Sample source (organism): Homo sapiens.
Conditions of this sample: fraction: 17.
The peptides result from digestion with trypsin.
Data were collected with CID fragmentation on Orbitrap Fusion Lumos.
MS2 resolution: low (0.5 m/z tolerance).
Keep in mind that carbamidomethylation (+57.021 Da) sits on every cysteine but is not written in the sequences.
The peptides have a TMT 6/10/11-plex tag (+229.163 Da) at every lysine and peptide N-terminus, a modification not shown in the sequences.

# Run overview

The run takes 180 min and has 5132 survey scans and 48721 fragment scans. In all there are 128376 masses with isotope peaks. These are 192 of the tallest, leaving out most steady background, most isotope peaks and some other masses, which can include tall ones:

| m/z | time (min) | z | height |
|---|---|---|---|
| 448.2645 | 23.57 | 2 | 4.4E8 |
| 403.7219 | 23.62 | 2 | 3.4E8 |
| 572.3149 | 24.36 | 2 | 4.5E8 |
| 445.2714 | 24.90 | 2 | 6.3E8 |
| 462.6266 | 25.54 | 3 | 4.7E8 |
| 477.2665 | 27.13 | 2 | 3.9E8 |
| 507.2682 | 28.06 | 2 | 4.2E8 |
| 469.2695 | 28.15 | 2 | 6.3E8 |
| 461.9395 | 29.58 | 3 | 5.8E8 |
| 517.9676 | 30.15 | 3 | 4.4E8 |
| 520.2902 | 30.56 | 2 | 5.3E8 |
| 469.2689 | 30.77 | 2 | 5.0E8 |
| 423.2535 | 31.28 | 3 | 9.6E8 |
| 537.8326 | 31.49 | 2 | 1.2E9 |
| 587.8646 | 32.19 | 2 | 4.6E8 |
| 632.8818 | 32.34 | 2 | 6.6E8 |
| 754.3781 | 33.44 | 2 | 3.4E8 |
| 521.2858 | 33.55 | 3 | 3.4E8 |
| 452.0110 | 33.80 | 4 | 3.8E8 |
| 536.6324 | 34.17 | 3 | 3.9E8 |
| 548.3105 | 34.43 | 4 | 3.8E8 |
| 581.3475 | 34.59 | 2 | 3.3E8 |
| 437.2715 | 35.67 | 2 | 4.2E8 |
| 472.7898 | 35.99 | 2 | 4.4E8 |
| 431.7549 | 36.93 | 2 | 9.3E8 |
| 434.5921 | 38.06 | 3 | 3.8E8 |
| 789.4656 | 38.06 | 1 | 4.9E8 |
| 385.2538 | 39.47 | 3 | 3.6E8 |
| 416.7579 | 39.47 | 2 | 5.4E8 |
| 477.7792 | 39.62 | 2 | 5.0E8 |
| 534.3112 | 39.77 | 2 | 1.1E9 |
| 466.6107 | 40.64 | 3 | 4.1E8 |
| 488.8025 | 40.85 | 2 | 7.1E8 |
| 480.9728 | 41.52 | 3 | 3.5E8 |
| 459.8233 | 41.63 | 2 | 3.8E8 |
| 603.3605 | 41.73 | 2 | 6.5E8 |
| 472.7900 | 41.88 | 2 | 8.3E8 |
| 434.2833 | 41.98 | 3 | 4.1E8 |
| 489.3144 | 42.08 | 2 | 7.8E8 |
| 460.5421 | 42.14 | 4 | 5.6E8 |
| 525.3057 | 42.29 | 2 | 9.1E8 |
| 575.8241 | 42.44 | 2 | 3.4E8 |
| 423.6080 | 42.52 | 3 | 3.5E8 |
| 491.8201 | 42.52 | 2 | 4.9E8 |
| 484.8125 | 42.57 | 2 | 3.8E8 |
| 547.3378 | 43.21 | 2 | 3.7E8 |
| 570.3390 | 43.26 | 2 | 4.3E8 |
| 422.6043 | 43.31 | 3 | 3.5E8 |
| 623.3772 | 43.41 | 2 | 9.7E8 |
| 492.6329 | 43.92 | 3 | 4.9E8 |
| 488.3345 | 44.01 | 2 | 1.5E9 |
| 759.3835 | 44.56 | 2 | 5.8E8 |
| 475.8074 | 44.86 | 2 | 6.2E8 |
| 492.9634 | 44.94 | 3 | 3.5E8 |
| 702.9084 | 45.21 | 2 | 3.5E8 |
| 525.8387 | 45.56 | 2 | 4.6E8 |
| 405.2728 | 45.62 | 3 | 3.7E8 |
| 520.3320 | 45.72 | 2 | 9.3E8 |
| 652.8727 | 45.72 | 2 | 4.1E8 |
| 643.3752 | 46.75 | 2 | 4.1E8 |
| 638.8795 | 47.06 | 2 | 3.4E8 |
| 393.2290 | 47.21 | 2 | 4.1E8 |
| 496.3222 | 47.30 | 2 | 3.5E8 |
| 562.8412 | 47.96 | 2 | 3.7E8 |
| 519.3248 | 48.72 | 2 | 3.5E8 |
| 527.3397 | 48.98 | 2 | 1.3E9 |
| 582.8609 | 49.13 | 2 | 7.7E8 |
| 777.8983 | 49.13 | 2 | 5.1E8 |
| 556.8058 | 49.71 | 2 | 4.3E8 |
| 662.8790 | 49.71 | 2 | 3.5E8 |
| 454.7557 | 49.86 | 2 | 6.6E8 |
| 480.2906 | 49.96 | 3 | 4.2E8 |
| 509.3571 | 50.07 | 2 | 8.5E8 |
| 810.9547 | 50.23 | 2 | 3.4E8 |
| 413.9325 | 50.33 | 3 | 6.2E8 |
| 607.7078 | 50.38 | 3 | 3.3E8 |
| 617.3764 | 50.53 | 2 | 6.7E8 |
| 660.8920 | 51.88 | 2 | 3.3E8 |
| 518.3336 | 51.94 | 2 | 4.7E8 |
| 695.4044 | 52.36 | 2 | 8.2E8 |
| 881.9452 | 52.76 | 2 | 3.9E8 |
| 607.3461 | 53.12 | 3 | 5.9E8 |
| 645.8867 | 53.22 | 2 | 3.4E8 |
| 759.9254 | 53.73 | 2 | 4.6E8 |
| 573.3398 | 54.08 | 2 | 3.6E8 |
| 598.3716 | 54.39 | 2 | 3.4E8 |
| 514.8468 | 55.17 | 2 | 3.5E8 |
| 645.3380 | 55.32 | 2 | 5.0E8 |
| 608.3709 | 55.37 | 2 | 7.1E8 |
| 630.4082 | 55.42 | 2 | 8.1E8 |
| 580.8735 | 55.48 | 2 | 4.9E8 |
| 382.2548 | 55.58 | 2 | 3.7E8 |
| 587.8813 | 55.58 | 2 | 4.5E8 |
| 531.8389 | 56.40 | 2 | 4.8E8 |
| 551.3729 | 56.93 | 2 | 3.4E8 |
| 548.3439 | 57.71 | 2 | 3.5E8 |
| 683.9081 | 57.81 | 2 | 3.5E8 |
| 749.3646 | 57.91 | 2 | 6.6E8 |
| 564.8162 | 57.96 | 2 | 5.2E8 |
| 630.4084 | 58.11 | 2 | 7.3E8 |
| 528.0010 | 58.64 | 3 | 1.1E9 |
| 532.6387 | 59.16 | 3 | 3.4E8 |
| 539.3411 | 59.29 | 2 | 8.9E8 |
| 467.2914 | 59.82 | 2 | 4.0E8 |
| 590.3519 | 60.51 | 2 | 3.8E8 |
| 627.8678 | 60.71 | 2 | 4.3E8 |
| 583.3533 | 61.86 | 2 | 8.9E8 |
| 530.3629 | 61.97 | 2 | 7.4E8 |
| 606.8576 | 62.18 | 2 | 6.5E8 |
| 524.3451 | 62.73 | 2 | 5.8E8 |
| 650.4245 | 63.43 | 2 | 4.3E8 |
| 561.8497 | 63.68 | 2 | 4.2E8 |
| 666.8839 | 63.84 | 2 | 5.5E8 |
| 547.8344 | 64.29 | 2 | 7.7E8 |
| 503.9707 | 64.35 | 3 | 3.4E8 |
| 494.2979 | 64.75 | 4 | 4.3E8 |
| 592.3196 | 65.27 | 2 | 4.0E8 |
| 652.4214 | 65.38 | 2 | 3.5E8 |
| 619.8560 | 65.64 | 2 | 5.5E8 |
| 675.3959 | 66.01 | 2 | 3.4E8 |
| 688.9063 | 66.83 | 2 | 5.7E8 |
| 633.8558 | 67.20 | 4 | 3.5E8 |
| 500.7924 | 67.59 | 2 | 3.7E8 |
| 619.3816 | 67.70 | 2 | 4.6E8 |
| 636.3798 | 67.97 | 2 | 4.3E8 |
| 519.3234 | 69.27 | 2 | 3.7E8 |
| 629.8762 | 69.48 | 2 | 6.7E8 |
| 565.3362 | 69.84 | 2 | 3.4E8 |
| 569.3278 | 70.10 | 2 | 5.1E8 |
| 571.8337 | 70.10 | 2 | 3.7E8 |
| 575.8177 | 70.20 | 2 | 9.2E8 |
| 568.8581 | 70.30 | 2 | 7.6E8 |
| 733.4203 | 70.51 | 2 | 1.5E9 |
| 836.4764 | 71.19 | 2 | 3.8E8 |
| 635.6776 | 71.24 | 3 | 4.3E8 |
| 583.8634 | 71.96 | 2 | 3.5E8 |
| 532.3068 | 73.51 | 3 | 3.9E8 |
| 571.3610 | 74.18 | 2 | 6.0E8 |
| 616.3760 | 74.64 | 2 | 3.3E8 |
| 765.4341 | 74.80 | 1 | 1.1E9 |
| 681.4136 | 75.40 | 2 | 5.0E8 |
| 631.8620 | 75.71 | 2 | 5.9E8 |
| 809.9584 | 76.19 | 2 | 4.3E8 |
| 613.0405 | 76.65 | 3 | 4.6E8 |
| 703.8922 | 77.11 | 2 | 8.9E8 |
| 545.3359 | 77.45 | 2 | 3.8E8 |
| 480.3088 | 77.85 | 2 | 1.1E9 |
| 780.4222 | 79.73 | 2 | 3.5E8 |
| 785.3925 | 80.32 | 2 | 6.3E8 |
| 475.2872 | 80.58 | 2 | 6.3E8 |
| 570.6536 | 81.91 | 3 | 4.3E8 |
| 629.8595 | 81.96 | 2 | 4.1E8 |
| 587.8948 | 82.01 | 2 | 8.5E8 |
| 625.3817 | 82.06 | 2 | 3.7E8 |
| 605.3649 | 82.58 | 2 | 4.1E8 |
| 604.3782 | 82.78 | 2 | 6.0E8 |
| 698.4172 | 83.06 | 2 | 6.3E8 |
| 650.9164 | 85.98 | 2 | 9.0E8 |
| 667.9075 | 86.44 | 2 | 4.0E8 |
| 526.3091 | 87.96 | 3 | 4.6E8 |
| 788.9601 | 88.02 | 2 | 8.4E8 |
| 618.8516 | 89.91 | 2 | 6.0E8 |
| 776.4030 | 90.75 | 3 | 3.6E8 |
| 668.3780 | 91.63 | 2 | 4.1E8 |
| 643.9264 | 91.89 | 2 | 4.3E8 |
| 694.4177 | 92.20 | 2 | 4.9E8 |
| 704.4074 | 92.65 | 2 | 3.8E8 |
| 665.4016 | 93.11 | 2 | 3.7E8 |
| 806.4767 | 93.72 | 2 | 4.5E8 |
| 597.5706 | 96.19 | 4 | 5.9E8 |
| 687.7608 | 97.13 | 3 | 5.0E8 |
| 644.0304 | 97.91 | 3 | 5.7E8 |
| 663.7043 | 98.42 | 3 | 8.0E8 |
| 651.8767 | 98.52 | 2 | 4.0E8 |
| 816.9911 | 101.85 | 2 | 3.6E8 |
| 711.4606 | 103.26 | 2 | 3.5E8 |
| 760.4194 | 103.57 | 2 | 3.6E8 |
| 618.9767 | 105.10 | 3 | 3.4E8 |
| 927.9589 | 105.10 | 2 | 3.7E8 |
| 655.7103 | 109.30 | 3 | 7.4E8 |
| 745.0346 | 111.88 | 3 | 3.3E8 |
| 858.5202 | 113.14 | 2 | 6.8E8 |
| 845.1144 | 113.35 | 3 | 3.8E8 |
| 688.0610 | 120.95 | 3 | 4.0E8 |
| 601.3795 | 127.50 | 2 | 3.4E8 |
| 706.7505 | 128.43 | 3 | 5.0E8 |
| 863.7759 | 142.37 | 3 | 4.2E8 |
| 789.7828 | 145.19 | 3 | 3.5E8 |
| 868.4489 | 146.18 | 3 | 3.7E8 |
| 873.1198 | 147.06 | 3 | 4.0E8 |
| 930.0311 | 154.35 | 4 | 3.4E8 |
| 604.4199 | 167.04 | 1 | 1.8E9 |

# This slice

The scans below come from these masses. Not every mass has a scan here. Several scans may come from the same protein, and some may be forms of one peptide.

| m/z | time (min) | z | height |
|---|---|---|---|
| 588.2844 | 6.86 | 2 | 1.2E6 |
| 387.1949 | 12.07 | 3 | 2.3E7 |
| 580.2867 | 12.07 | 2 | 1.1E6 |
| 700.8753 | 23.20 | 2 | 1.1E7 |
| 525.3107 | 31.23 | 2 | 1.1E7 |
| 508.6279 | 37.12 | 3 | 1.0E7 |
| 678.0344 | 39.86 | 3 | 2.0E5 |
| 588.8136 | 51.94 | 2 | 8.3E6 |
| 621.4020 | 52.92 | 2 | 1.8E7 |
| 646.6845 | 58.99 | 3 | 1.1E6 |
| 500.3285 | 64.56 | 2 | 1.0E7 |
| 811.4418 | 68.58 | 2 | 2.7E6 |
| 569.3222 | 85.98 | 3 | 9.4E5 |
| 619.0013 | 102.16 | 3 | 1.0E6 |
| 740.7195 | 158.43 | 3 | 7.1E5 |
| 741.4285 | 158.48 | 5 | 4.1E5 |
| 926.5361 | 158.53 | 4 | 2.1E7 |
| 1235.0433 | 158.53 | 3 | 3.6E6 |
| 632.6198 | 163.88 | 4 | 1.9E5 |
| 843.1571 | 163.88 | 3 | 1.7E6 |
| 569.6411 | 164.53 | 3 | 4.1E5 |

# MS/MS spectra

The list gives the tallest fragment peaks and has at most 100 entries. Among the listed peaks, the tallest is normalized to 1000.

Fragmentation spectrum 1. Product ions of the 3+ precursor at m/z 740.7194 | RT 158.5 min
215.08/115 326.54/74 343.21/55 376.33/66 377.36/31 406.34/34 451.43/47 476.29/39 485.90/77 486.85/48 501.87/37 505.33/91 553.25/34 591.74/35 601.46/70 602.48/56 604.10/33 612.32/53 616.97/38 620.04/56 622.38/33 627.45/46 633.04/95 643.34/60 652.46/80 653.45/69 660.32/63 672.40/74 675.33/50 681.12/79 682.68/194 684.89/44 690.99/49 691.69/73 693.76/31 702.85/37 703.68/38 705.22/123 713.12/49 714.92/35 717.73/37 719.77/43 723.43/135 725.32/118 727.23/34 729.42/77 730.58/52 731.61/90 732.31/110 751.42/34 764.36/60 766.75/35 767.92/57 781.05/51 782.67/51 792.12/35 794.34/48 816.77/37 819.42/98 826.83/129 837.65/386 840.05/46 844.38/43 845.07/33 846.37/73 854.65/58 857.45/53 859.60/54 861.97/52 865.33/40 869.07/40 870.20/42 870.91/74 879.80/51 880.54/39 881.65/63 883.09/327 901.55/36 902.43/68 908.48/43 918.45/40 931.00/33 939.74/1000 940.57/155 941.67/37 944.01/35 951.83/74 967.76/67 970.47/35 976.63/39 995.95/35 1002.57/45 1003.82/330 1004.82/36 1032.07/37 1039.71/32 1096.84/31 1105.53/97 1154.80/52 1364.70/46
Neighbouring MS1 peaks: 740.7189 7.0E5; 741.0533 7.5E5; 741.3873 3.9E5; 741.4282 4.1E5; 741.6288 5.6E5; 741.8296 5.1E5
Peak assignments:
215.08  y(2)
633.04  b(9)^2
682.68  b(10)^2
729.42  y(6)
826.83  b(12)^2
857.45  y(7)
883.09  b(13)^2
901.55  b(6)
939.74  b(14)^2
1002.57  b(7)
1003.82  b(15)^2
Candidate: LTDQDVTDFVQCIIQPV (0.85)
Source protein: Proteasome activator complex subunit 4 (PSME4, Q14997)

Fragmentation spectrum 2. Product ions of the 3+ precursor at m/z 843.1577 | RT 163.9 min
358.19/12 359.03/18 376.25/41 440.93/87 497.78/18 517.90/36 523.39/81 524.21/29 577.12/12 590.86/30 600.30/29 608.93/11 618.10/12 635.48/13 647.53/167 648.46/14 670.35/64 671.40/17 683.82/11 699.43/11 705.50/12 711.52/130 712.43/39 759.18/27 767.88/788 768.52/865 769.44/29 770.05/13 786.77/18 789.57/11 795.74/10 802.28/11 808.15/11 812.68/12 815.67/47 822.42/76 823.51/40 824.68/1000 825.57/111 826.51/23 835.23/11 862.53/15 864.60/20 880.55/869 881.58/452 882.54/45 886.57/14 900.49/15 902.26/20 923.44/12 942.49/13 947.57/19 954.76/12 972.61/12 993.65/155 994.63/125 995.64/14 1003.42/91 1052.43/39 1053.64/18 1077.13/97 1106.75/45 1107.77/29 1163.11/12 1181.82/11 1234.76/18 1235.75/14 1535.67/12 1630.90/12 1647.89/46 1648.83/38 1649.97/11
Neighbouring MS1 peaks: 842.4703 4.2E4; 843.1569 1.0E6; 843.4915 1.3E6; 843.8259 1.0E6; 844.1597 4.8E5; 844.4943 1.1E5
Peak assignments:
376.25  y(1)
440.93  y(5)^2
523.39  y(2)
524.21  y(2) 13C
590.86  b(9)^2
647.53  b(10)^2
670.35  y(3)
671.40  y(3) 13C
711.52  b(11)^2
767.88  b(12)^2
815.67  b(13)-18^2
822.42  b(6)
823.51  b(6) 13C
824.68  b(13)^2
880.55  y(5)
881.58  y(5) 13C
993.65  y(6)
994.63  y(6) 13C
1003.42  b(16)^2
1052.43  b(8)
1106.75  y(7)
1107.77  y(7) 13C
1647.89  b(13)
1648.83  b(13) 13C
Candidate: SFSTAVTEQLQLLPLFFK (0.99)
Source protein: Proteasome activator complex subunit 4 (PSME4, Q14997)

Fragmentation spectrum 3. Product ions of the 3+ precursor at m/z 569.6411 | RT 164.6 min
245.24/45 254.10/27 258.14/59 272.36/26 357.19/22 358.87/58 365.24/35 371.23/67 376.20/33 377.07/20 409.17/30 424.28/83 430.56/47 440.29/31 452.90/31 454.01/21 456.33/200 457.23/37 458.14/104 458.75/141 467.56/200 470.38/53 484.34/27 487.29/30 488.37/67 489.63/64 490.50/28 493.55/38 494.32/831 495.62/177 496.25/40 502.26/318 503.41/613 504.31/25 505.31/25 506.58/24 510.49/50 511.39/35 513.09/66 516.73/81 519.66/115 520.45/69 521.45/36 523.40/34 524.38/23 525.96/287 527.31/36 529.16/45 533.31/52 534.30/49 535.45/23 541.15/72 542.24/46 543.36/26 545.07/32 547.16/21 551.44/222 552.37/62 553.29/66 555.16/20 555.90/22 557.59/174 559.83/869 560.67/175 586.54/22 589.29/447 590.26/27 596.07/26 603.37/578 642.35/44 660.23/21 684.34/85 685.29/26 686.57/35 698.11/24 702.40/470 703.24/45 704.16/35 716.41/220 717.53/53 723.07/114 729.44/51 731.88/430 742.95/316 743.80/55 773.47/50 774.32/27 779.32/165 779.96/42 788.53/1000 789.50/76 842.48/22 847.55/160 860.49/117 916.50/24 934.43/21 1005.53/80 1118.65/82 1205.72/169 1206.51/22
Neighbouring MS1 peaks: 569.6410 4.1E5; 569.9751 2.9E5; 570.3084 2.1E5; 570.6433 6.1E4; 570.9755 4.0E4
Peak assignments:
245.24  y(2)
424.28  b(5)^2
458.75  b(6)-18^2
494.32  b(7)-18^2
502.26  y(4)
503.41  b(7)^2
559.83  b(8)^2
589.29  y(5)
590.26  y(5) 13C
603.37  b(3) or b(9)^2
702.40  y(6)
703.24  y(6) 13C
716.41  b(4)
717.53  b(4) 13C
723.07  b(11)-18^2
731.88  b(11)^2
773.47  y(7)
774.32  y(7) 13C
788.53  b(12)^2
847.55  b(5)
860.49  y(8)
934.43  b(6)
1005.53  b(7)
1118.65  b(8)
1205.72  b(9)
Candidate: MELLMSALSPCLL (0.99)
Source protein: Mediator of RNA polymerase II transcription subunit 17 (MED17, Q9NVC6)

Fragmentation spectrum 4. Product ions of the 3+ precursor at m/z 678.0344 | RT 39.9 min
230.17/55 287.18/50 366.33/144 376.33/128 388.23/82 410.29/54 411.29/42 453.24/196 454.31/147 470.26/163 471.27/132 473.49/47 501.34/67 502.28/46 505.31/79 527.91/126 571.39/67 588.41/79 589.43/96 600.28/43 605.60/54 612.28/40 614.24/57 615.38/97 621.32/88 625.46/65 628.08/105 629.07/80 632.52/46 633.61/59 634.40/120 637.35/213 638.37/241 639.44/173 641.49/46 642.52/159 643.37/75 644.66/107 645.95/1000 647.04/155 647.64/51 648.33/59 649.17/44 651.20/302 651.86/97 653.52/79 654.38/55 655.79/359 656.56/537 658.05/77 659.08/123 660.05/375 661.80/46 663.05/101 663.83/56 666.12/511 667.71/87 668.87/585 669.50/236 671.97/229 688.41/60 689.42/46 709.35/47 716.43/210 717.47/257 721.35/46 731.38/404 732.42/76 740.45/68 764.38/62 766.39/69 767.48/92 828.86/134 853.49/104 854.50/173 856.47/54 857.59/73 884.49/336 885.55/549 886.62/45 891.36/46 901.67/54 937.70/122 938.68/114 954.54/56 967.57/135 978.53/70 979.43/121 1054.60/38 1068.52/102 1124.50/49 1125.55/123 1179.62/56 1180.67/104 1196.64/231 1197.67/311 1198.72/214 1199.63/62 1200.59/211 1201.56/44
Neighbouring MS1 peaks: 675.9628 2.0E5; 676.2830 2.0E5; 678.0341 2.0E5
Peak assignments:
366.33  y(4)^2
376.33  y(1)
505.31  y(2)
527.91  b(7)^2
571.39  b(8)^2
634.40  y(3)
642.52  b(9)-18^2
651.20  b(9)^2
731.38  y(4)
732.42  y(4) 13C
764.38  b(11)^2
767.48  y(11)^2
828.86  b(12)^2
891.36  y(5)
978.53  y(6)
1054.60  b(7)
Candidate: RIQQAVESCPEEK (0.90)
Source protein: Rho guanine nucleotide exchange factor 28 (ARHGEF28, Q8N1W1)

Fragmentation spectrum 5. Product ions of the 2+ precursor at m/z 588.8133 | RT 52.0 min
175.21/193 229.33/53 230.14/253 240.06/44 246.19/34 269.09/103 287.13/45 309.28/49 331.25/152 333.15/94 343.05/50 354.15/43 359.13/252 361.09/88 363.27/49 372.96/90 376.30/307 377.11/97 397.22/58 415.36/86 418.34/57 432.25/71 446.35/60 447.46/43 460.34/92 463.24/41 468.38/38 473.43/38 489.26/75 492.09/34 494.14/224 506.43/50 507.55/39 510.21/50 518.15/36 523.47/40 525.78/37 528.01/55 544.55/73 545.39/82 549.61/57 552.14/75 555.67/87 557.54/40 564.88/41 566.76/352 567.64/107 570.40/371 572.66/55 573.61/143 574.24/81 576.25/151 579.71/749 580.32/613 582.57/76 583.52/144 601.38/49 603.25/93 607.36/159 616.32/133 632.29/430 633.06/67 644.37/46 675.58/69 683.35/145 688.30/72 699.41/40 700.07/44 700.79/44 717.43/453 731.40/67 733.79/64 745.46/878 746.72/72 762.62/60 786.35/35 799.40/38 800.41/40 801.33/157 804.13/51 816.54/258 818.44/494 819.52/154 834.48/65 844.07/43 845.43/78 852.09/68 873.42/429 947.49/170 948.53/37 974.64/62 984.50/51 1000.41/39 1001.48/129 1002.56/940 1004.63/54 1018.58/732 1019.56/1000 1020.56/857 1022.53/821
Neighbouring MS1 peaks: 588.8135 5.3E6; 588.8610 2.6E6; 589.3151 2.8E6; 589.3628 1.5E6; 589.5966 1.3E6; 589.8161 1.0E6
Peak assignments:
175.21  y(1)
287.13  y(2)-17
331.25  a(1)
359.13  b(1)
418.34  a(2)
432.25  y(3)
446.35  b(2)
545.39  y(4)
579.71  parent-18^2
632.29  b(3)
731.40  y(5)
745.46  b(4)
800.41  y(6)-18
818.44  y(6)
819.52  y(6) 13C
873.42  b(5)
984.50  b(6)-18
1002.56  b(6)
Candidate: ESWLQER (0.98)
Source protein: Rho guanine nucleotide exchange factor 28 (ARHGEF28, Q8N1W1)

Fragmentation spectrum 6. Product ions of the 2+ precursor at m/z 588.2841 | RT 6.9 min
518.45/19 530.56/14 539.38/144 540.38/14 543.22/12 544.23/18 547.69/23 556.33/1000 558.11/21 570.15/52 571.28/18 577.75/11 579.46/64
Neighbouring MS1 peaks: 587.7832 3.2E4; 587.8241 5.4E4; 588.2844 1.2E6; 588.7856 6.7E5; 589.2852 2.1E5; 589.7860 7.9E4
Peak assignments:
579.46  parent-18^2
Candidate: M[Oxidation]CHNVNR (0.60)
Source protein: GMP synthase [glutamine-hydrolyzing] (GMPS, P49915), if the peptide is right

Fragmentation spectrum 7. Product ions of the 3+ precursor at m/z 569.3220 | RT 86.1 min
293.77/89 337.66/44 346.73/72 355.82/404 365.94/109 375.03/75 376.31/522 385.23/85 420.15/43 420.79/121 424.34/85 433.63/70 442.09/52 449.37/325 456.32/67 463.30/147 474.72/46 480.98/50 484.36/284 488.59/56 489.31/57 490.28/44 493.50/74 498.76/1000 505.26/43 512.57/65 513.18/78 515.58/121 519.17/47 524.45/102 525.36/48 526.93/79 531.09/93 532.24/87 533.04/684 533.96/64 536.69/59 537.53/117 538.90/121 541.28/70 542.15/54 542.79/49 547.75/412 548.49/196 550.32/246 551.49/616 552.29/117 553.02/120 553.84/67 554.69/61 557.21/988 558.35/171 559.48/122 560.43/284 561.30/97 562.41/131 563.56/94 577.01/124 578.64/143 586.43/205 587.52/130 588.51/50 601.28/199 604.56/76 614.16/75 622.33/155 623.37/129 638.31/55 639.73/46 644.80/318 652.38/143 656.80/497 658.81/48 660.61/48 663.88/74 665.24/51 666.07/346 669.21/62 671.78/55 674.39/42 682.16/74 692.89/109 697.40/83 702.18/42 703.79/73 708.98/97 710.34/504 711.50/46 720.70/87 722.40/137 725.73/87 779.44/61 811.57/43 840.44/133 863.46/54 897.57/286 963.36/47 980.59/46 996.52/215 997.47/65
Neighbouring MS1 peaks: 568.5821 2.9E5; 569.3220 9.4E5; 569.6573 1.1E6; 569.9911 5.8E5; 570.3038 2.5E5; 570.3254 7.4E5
Peak assignments:
355.82  y(4)^2
376.31  y(1)
420.79  b(6)^2
449.37  b(7)^2
463.30  y(2)
498.76  b(8)^2
541.28  b(3)
550.32  y(3)
622.33  b(10)^2
656.80  b(11)-18^2
666.07  b(11)^2
710.34  y(4)
711.50  y(4) 13C
840.44  b(6)
897.57  b(7)
996.52  b(8)
997.47  b(8) 13C
Candidate: LPTDLAGVCSSK (0.99)
Source protein: Centriolar coiled-coil protein of 110 kDa (CCP110, O43303)

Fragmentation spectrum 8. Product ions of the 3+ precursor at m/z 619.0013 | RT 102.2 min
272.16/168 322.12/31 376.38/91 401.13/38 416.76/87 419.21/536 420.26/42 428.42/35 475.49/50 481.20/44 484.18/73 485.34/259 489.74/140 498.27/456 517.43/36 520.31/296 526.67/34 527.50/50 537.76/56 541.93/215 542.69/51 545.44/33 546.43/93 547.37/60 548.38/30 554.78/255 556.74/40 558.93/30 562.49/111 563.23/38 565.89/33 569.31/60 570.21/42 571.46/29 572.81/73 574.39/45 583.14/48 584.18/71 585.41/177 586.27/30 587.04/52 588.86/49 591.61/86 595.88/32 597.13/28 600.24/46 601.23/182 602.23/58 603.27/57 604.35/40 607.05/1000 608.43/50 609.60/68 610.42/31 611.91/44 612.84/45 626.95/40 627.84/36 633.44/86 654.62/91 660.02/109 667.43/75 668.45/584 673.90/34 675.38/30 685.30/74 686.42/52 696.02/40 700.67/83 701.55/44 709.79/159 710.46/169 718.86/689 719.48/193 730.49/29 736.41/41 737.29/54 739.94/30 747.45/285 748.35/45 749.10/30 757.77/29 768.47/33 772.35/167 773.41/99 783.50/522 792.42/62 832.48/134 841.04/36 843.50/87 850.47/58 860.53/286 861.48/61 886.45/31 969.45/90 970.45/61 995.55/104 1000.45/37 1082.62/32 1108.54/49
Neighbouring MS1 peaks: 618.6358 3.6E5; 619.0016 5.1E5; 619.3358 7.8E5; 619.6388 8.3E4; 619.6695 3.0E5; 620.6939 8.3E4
Peak assignments:
272.16  y(2)
416.76  b(6)^2
419.21  y(3)
420.26  y(3) 13C
498.27  b(7)^2
517.43  b(3)
520.31  y(4)
554.78  b(8)^2
569.31  y(9)^2
633.44  y(5)
668.45  b(10)^2
718.86  b(11)^2
747.45  y(6)
748.35  y(6) 13C
783.50  b(12)-18^2
832.48  b(6)
843.50  y(7)-17
860.53  y(7)
861.48  y(7) 13C
995.55  b(7)
1108.54  b(8)
Candidate: SSISNNYLNLTFPR (0.99)
Source protein: [F-actin]-monooxygenase MICAL2 (MICAL2, O94851)

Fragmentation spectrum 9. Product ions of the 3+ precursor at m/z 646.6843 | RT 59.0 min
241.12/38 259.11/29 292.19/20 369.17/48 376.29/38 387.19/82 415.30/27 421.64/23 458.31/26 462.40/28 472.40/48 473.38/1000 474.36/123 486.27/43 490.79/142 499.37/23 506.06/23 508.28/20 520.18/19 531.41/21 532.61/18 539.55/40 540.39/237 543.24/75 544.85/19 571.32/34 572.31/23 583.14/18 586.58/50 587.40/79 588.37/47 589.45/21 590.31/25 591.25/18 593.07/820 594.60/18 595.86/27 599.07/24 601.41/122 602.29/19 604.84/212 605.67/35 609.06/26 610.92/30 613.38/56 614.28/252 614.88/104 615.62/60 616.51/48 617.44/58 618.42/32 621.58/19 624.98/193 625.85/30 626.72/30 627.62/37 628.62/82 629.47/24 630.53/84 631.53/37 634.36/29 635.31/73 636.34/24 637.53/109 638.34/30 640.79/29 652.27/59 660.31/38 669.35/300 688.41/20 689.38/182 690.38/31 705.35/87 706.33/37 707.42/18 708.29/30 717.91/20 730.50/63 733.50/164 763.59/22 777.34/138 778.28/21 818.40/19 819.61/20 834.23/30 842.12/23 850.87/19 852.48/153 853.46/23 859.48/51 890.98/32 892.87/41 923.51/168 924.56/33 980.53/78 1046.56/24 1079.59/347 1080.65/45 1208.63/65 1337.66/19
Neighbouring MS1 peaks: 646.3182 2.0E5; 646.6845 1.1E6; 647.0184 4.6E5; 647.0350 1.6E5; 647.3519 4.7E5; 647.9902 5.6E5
Peak assignments:
376.29  y(1)
462.40  b(6)^2
473.38  y(2)
474.36  y(2) 13C
490.79  b(7)^2
508.28  y(7)^2
540.39  b(8)^2
590.31  b(3)
601.41  y(3)
602.29  y(3) 13C
604.84  b(9)^2
669.35  b(10)^2
689.38  b(4)
690.38  b(4) 13C
730.50  y(4)
733.50  b(11)^2
852.48  b(5)
853.46  b(5) 13C
859.48  y(5)
923.51  b(6)
924.56  b(6) 13C
980.53  b(7)
1079.59  b(8)
1080.65  b(8) 13C
1208.63  b(9)
1337.66  b(10)
Candidate: NM[Oxidation]VVYAGVEEQPK (0.99)
Source protein: Proteasome activator complex subunit 4 (PSME4, Q14997)

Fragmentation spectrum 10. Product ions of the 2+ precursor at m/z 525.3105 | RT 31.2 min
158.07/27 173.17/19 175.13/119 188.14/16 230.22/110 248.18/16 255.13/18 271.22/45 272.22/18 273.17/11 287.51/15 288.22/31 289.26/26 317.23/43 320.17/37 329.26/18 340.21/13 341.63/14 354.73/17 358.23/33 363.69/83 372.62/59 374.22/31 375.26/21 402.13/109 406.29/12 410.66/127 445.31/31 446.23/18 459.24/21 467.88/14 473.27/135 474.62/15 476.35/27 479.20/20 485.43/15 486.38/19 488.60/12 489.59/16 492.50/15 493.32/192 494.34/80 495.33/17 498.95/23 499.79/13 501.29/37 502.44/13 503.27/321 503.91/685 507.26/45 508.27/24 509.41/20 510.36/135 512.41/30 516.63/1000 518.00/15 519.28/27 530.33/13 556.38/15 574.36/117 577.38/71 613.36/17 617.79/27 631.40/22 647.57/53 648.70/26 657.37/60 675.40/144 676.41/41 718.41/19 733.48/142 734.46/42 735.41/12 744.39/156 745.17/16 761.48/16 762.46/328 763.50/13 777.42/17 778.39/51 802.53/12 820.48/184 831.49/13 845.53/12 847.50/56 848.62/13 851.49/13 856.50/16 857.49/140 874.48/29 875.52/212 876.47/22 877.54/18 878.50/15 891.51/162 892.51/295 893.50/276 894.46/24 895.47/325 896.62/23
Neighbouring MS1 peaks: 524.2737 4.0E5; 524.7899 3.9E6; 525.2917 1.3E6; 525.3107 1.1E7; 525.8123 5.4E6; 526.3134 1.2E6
Peak assignments:
158.07  y(1)-17
175.13  y(1)
271.22  y(2)-17
288.22  y(2)
317.23  b(1)
374.22  b(2)
375.26  y(3)
445.31  a(3)
459.24  y(4)-17
473.27  b(3)
476.35  y(4)
516.63  parent-18^2
574.36  b(4)
577.38  y(5)
657.37  b(5)-18
675.40  b(5)
733.48  y(7)
744.39  b(6)-18
762.46  b(6)
763.50  b(6) 13C
847.50  a(7)
857.49  b(7)-18
875.52  b(7)
876.47  b(7) 13C
Candidate: SGVTTSLR (0.99)
Source protein: Tubulin beta-6 chain (TUBB6, Q9BUF5) (or a close relative)

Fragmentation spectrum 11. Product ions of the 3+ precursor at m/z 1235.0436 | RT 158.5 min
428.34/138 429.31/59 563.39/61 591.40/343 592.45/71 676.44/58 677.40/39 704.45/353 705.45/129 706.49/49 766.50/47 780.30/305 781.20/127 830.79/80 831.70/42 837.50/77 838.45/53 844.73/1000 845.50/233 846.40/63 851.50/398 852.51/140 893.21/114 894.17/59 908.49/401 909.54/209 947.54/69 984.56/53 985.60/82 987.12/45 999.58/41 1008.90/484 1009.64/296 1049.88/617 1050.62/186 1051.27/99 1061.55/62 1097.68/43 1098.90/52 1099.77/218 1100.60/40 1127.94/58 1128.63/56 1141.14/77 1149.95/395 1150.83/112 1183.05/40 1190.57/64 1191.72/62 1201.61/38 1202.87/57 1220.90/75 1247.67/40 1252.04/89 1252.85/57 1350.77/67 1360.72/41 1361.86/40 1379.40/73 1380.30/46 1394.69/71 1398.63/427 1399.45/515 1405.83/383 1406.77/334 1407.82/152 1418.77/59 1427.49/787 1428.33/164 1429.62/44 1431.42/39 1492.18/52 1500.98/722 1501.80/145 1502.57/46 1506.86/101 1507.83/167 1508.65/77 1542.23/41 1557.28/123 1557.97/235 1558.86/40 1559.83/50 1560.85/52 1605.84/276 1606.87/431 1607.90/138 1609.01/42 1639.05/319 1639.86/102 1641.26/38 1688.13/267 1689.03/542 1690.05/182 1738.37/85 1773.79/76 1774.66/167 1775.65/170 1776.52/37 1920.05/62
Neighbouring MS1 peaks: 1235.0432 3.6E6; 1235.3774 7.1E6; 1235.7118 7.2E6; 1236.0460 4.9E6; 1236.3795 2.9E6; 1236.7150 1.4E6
Peak assignments:
428.34  b(2)
563.39  a(3)
591.40  b(3)
592.45  b(3) 13C
676.44  a(4)
704.45  b(4)
705.45  b(4) 13C
780.30  b(10)^2
844.73  b(11)^2
851.50  b(5)
852.51  b(5) 13C
893.21  b(12)^2
908.49  b(6)
909.54  b(6) 13C
947.54  y(9)
999.58  y(19)-18^2
1008.90  y(19)^2
1049.88  b(15)^2
1149.95  b(17)^2
1201.61  b(9)
1252.04  y(21)^2
1398.63  y(24)^2
1405.83  y(13)
1406.77  y(13) 13C
1506.86  y(14)
1557.28  y(27)^2
1557.97  b(25)^2
1605.84  y(15)
1688.13  y(29)^2 or b(11)
Candidate: VVYIFGPPVKEPPTDVTPTFLTTGVLSTLR (0.99)
Source protein: GMP synthase [glutamine-hydrolyzing] (GMPS, P49915)

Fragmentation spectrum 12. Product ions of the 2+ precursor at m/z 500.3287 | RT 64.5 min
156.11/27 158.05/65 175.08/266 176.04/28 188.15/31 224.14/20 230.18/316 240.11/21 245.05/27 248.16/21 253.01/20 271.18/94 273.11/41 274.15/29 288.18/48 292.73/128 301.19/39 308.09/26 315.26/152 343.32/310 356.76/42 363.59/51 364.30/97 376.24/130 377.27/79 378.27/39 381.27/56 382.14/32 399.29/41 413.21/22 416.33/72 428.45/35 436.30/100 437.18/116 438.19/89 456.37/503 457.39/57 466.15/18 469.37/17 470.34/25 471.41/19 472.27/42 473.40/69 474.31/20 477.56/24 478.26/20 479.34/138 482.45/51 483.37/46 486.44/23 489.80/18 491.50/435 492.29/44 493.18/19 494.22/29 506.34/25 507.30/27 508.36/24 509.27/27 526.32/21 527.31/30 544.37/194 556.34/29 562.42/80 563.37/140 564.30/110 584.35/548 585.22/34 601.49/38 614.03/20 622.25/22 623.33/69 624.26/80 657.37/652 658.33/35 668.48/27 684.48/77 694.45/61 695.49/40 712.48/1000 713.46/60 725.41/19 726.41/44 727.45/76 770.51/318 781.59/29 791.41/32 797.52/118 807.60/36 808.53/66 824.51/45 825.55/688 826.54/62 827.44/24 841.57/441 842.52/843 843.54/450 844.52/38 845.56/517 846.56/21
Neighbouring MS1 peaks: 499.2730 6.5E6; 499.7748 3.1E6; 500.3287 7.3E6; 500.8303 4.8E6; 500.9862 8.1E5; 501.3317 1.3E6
Peak assignments:
175.08  y(1)
271.18  y(2)-17
288.18  y(2)
315.26  a(1)
343.32  b(1)
428.45  a(2)
456.37  b(2)
457.39  b(2) 13C
473.40  y(4)
474.31  y(4) 13C
491.50  parent-18^2
544.37  y(5)
657.37  y(6)
658.33  y(6) 13C
694.45  b(5)-18
712.48  b(5)
713.46  b(5) 13C
797.52  a(6)
807.60  b(6)-18
808.53  b(6)-17
825.55  b(6)
826.54  b(6) 13C
Candidate: LIANAIR (0.85)
Source protein: [F-actin]-monooxygenase MICAL2 (MICAL2, O94851)

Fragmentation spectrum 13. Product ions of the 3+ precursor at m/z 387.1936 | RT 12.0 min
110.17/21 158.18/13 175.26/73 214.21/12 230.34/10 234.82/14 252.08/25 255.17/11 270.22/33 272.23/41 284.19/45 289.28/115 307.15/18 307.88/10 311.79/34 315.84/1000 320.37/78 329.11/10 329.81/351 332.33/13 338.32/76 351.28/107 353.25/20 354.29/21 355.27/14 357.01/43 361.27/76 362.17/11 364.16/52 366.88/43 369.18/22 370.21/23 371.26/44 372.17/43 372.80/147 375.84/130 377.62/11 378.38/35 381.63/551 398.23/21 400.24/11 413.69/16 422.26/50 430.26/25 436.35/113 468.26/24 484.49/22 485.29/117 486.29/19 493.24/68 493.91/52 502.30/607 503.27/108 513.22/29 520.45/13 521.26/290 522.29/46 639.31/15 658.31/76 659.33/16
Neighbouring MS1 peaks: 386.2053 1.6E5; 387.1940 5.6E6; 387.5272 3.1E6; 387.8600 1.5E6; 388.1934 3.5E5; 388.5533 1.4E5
Peak assignments:
110.17  Imm-H
175.26  y(1)
289.28  y(2)
320.37  y(5)^2
329.81  b(3)^2
361.27  b(1)
362.17  b(1) 13C
370.21  y(3)-18
371.26  y(3)-17
436.35  b(5)^2
485.29  y(4)-17
486.29  y(4)-17 13C
502.30  y(4)
521.26  b(2)
522.29  b(2) 13C
658.31  b(3)
659.33  b(3) 13C
Candidate: MCHNVNR (0.99)
Source protein: GMP synthase [glutamine-hydrolyzing] (GMPS, P49915)

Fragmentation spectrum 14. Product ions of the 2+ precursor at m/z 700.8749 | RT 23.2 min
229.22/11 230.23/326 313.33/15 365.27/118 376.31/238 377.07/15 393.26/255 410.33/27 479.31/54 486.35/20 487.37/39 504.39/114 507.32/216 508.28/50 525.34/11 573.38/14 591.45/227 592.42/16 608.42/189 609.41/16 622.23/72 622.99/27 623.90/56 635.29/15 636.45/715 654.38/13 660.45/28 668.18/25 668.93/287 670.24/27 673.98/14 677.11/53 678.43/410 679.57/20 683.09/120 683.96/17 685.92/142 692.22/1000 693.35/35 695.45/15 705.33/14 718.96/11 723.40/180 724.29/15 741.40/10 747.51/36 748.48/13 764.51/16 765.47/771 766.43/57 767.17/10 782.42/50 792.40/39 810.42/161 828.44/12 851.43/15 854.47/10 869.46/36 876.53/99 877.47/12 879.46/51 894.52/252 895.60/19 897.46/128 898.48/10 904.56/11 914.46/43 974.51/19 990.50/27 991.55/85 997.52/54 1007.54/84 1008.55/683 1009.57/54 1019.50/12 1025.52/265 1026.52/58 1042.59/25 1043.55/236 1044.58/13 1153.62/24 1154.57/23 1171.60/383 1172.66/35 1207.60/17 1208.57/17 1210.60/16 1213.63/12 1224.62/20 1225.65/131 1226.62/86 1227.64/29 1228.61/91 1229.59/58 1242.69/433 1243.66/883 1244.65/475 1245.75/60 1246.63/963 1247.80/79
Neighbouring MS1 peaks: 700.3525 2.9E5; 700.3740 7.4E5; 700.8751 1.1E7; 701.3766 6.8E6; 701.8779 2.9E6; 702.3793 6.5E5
Peak assignments:
365.27  a(1)
376.31  y(1)
393.26  b(1)
479.31  a(2)
487.37  y(2)-17
504.39  y(2)
507.32  b(2)
508.28  b(2) 13C
591.45  y(3)
592.42  y(3) 13C
608.42  a(3)
636.45  b(3)
660.45  y(4)-18
678.43  y(4)
679.57  y(4) 13C
692.22  parent-18^2
723.40  b(4)
724.29  b(4) 13C
747.51  y(5)-18
765.47  y(5)
766.43  y(5) 13C
782.42  a(5)
792.40  b(5)-18
810.42  b(5)
869.46  a(6)
876.53  y(6)-18
879.46  b(6)-18
894.52  y(6)
895.60  y(6) 13C
897.46  b(6)
898.48  b(6) 13C
990.50  y(7)-18
991.55  y(7)-17
997.52  a(7)
1007.54  b(7)-18
1008.55  y(7)
1009.57  y(7) 13C
1025.52  b(7)
1026.52  b(7) 13C
Candidate: YNESSSQK (0.99)
Source protein: Tubulin beta-6 chain (TUBB6, Q9BUF5)

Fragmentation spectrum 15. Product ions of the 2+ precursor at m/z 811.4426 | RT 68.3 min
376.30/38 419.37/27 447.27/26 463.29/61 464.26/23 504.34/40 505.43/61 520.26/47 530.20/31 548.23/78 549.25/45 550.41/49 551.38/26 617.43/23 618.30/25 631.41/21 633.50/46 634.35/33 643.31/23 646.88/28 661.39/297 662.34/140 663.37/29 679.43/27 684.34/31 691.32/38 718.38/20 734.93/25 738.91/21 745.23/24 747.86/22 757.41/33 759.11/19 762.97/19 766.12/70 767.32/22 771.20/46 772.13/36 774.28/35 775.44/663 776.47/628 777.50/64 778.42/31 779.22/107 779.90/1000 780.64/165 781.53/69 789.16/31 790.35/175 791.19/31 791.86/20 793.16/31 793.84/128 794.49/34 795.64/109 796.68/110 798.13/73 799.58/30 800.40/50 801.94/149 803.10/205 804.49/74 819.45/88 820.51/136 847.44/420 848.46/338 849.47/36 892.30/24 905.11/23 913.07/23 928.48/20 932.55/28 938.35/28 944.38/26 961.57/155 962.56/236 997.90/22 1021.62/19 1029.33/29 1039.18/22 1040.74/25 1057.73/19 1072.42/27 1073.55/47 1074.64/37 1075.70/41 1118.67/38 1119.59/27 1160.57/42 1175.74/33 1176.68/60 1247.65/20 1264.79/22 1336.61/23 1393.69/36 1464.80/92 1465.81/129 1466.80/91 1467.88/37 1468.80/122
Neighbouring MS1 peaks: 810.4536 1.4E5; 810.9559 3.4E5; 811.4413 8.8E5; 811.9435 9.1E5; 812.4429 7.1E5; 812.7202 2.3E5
Peak assignments:
376.30  y(1)
447.27  b(2)
463.29  y(2)
464.26  y(2) 13C
520.26  a(3)
530.20  b(3)-18
548.23  b(3)
550.41  y(3)
643.31  b(4)-18
661.39  b(4)
662.34  b(4) 13C
757.41  y(5)-18
775.44  y(5)
819.45  a(5)
847.44  b(5)
961.57  y(6)
1175.74  y(8)
Candidate: GCTLWPQSSK (0.99)
Source protein: Rho guanine nucleotide exchange factor 28 (ARHGEF28, Q8N1W1)

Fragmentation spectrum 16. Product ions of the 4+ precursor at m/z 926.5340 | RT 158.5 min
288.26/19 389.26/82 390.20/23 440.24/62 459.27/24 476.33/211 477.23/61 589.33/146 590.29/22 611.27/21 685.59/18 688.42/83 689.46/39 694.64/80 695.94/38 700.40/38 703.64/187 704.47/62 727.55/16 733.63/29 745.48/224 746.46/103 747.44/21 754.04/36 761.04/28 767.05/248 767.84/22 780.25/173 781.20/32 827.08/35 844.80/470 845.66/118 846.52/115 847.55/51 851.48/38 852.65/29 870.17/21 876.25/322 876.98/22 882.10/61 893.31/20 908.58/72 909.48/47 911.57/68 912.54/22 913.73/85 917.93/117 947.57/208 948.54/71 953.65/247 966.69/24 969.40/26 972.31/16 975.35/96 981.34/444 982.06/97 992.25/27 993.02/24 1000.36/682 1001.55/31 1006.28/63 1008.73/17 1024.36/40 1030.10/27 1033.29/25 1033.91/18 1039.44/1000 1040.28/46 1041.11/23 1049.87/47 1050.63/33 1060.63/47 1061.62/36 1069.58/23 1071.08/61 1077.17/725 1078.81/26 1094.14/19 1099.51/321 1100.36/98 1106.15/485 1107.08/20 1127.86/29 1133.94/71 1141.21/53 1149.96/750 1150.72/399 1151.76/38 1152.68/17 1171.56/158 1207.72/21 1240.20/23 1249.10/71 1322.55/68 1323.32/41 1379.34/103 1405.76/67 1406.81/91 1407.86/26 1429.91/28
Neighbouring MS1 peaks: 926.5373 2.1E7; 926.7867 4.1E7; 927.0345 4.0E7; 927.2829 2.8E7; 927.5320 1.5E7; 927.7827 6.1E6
The same neutral mass as scan 11, at another charge and at about the same time. The peaks in common include scan 11's b(5), b(6), b(10)^2, b(11)^2, b(17)^2, y(9) and y(13).
Peak assignments:
288.26  y(2)
389.26  y(3)
390.20  y(3) 13C
459.27  y(4)-17
476.33  y(4)
477.23  y(4) 13C
589.33  y(5)
590.29  y(5) 13C
688.42  y(6)
689.46  y(6) 13C
703.64  y(13)^2
745.48  y(7)
746.46  y(7) 13C
780.25  b(10)^2
844.80  b(11)^2
846.52  y(8)
847.55  y(8) 13C
851.48  b(5)
908.58  b(6)
909.48  b(6) 13C
911.57  y(17)^2
947.57  y(9)
948.54  y(9) 13C
1060.63  y(10)
1061.62  y(10) 13C
1099.51  b(16)^2
1149.96  b(17)^2
1207.72  y(11)
1405.76  y(13)
Candidate: VVYIFGPPVKEPPTDVTPTFLTTGVLSTLR (0.99)
Source protein: GMP synthase [glutamine-hydrolyzing] (GMPS, P49915)

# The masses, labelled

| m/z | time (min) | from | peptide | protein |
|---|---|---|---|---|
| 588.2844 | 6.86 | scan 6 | M[Oxidation]CHNVNR (uncertain) | GMPS, if the peptide is right |
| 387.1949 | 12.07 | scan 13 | MCHNVNR | GMPS |
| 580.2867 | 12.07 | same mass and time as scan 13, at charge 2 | MCHNVNR | GMPS |
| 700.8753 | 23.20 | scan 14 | YNESSSQK | TUBB6 |
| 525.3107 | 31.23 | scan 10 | SGVTTSLR | TUBB6 (or a close relative) |
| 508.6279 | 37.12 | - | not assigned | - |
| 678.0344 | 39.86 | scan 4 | RIQQAVESCPEEK | ARHGEF28 |
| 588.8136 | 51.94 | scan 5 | ESWLQER | ARHGEF28 |
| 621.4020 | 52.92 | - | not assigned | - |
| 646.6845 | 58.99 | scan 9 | NM[Oxidation]VVYAGVEEQPK | PSME4 |
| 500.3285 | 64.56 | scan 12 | LIANAIR | MICAL2 |
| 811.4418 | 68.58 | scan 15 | GCTLWPQSSK | ARHGEF28 |
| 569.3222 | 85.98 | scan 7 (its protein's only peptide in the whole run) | LPTDLAGVCSSK | CCP110 (rests on one peptide) |
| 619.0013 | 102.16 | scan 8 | SSISNNYLNLTFPR | MICAL2 |
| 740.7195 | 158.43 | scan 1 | LTDQDVTDFVQCIIQPV | PSME4 |
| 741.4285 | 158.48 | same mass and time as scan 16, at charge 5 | VVYIFGPPVKEPPTDVTPTFLTTGVLSTLR | GMPS |
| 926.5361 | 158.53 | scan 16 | VVYIFGPPVKEPPTDVTPTFLTTGVLSTLR | GMPS |
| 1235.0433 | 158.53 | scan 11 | VVYIFGPPVKEPPTDVTPTFLTTGVLSTLR | GMPS |
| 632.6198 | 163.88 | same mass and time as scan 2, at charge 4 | SFSTAVTEQLQLLPLFFK | PSME4 |
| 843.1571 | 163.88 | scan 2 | SFSTAVTEQLQLLPLFFK | PSME4 |
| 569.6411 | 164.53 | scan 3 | MELLMSALSPCLL | MED17 |

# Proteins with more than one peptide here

- Scans 1, 2 and 9: 3 peptides of Proteasome activator complex subunit 4 (PSME4, Q14997). These scans cover residues 388-404, 1282-1294 and 1588-1605 of its 1843 residues.
- Scans 4, 5 and 15: 3 peptides of Rho guanine nucleotide exchange factor 28 (ARHGEF28, Q8N1W1). These scans cover residues 406-415, 1182-1194 and 1469-1475 of its 1705 residues.
- Scans 8 and 12: 2 peptides of [F-actin]-monooxygenase MICAL2 (MICAL2, O94851). These scans cover residues 647-660 and 1534-1540 of its 1957 residues.
- Scans 10 and 14: 2 peptides of Tubulin beta-6 chain (TUBB6, Q9BUF5). These scans cover residues 51-58 and 234-241 of its 446 residues. 1 of the peptides could also come from a close relative.
- Scans 11, 13 and 16: 2 peptides of GMP synthase [glutamine-hydrolyzing] (GMPS, P49915). These scans cover residues 553-589 of its 693 residues. Scan 6 may belong here too.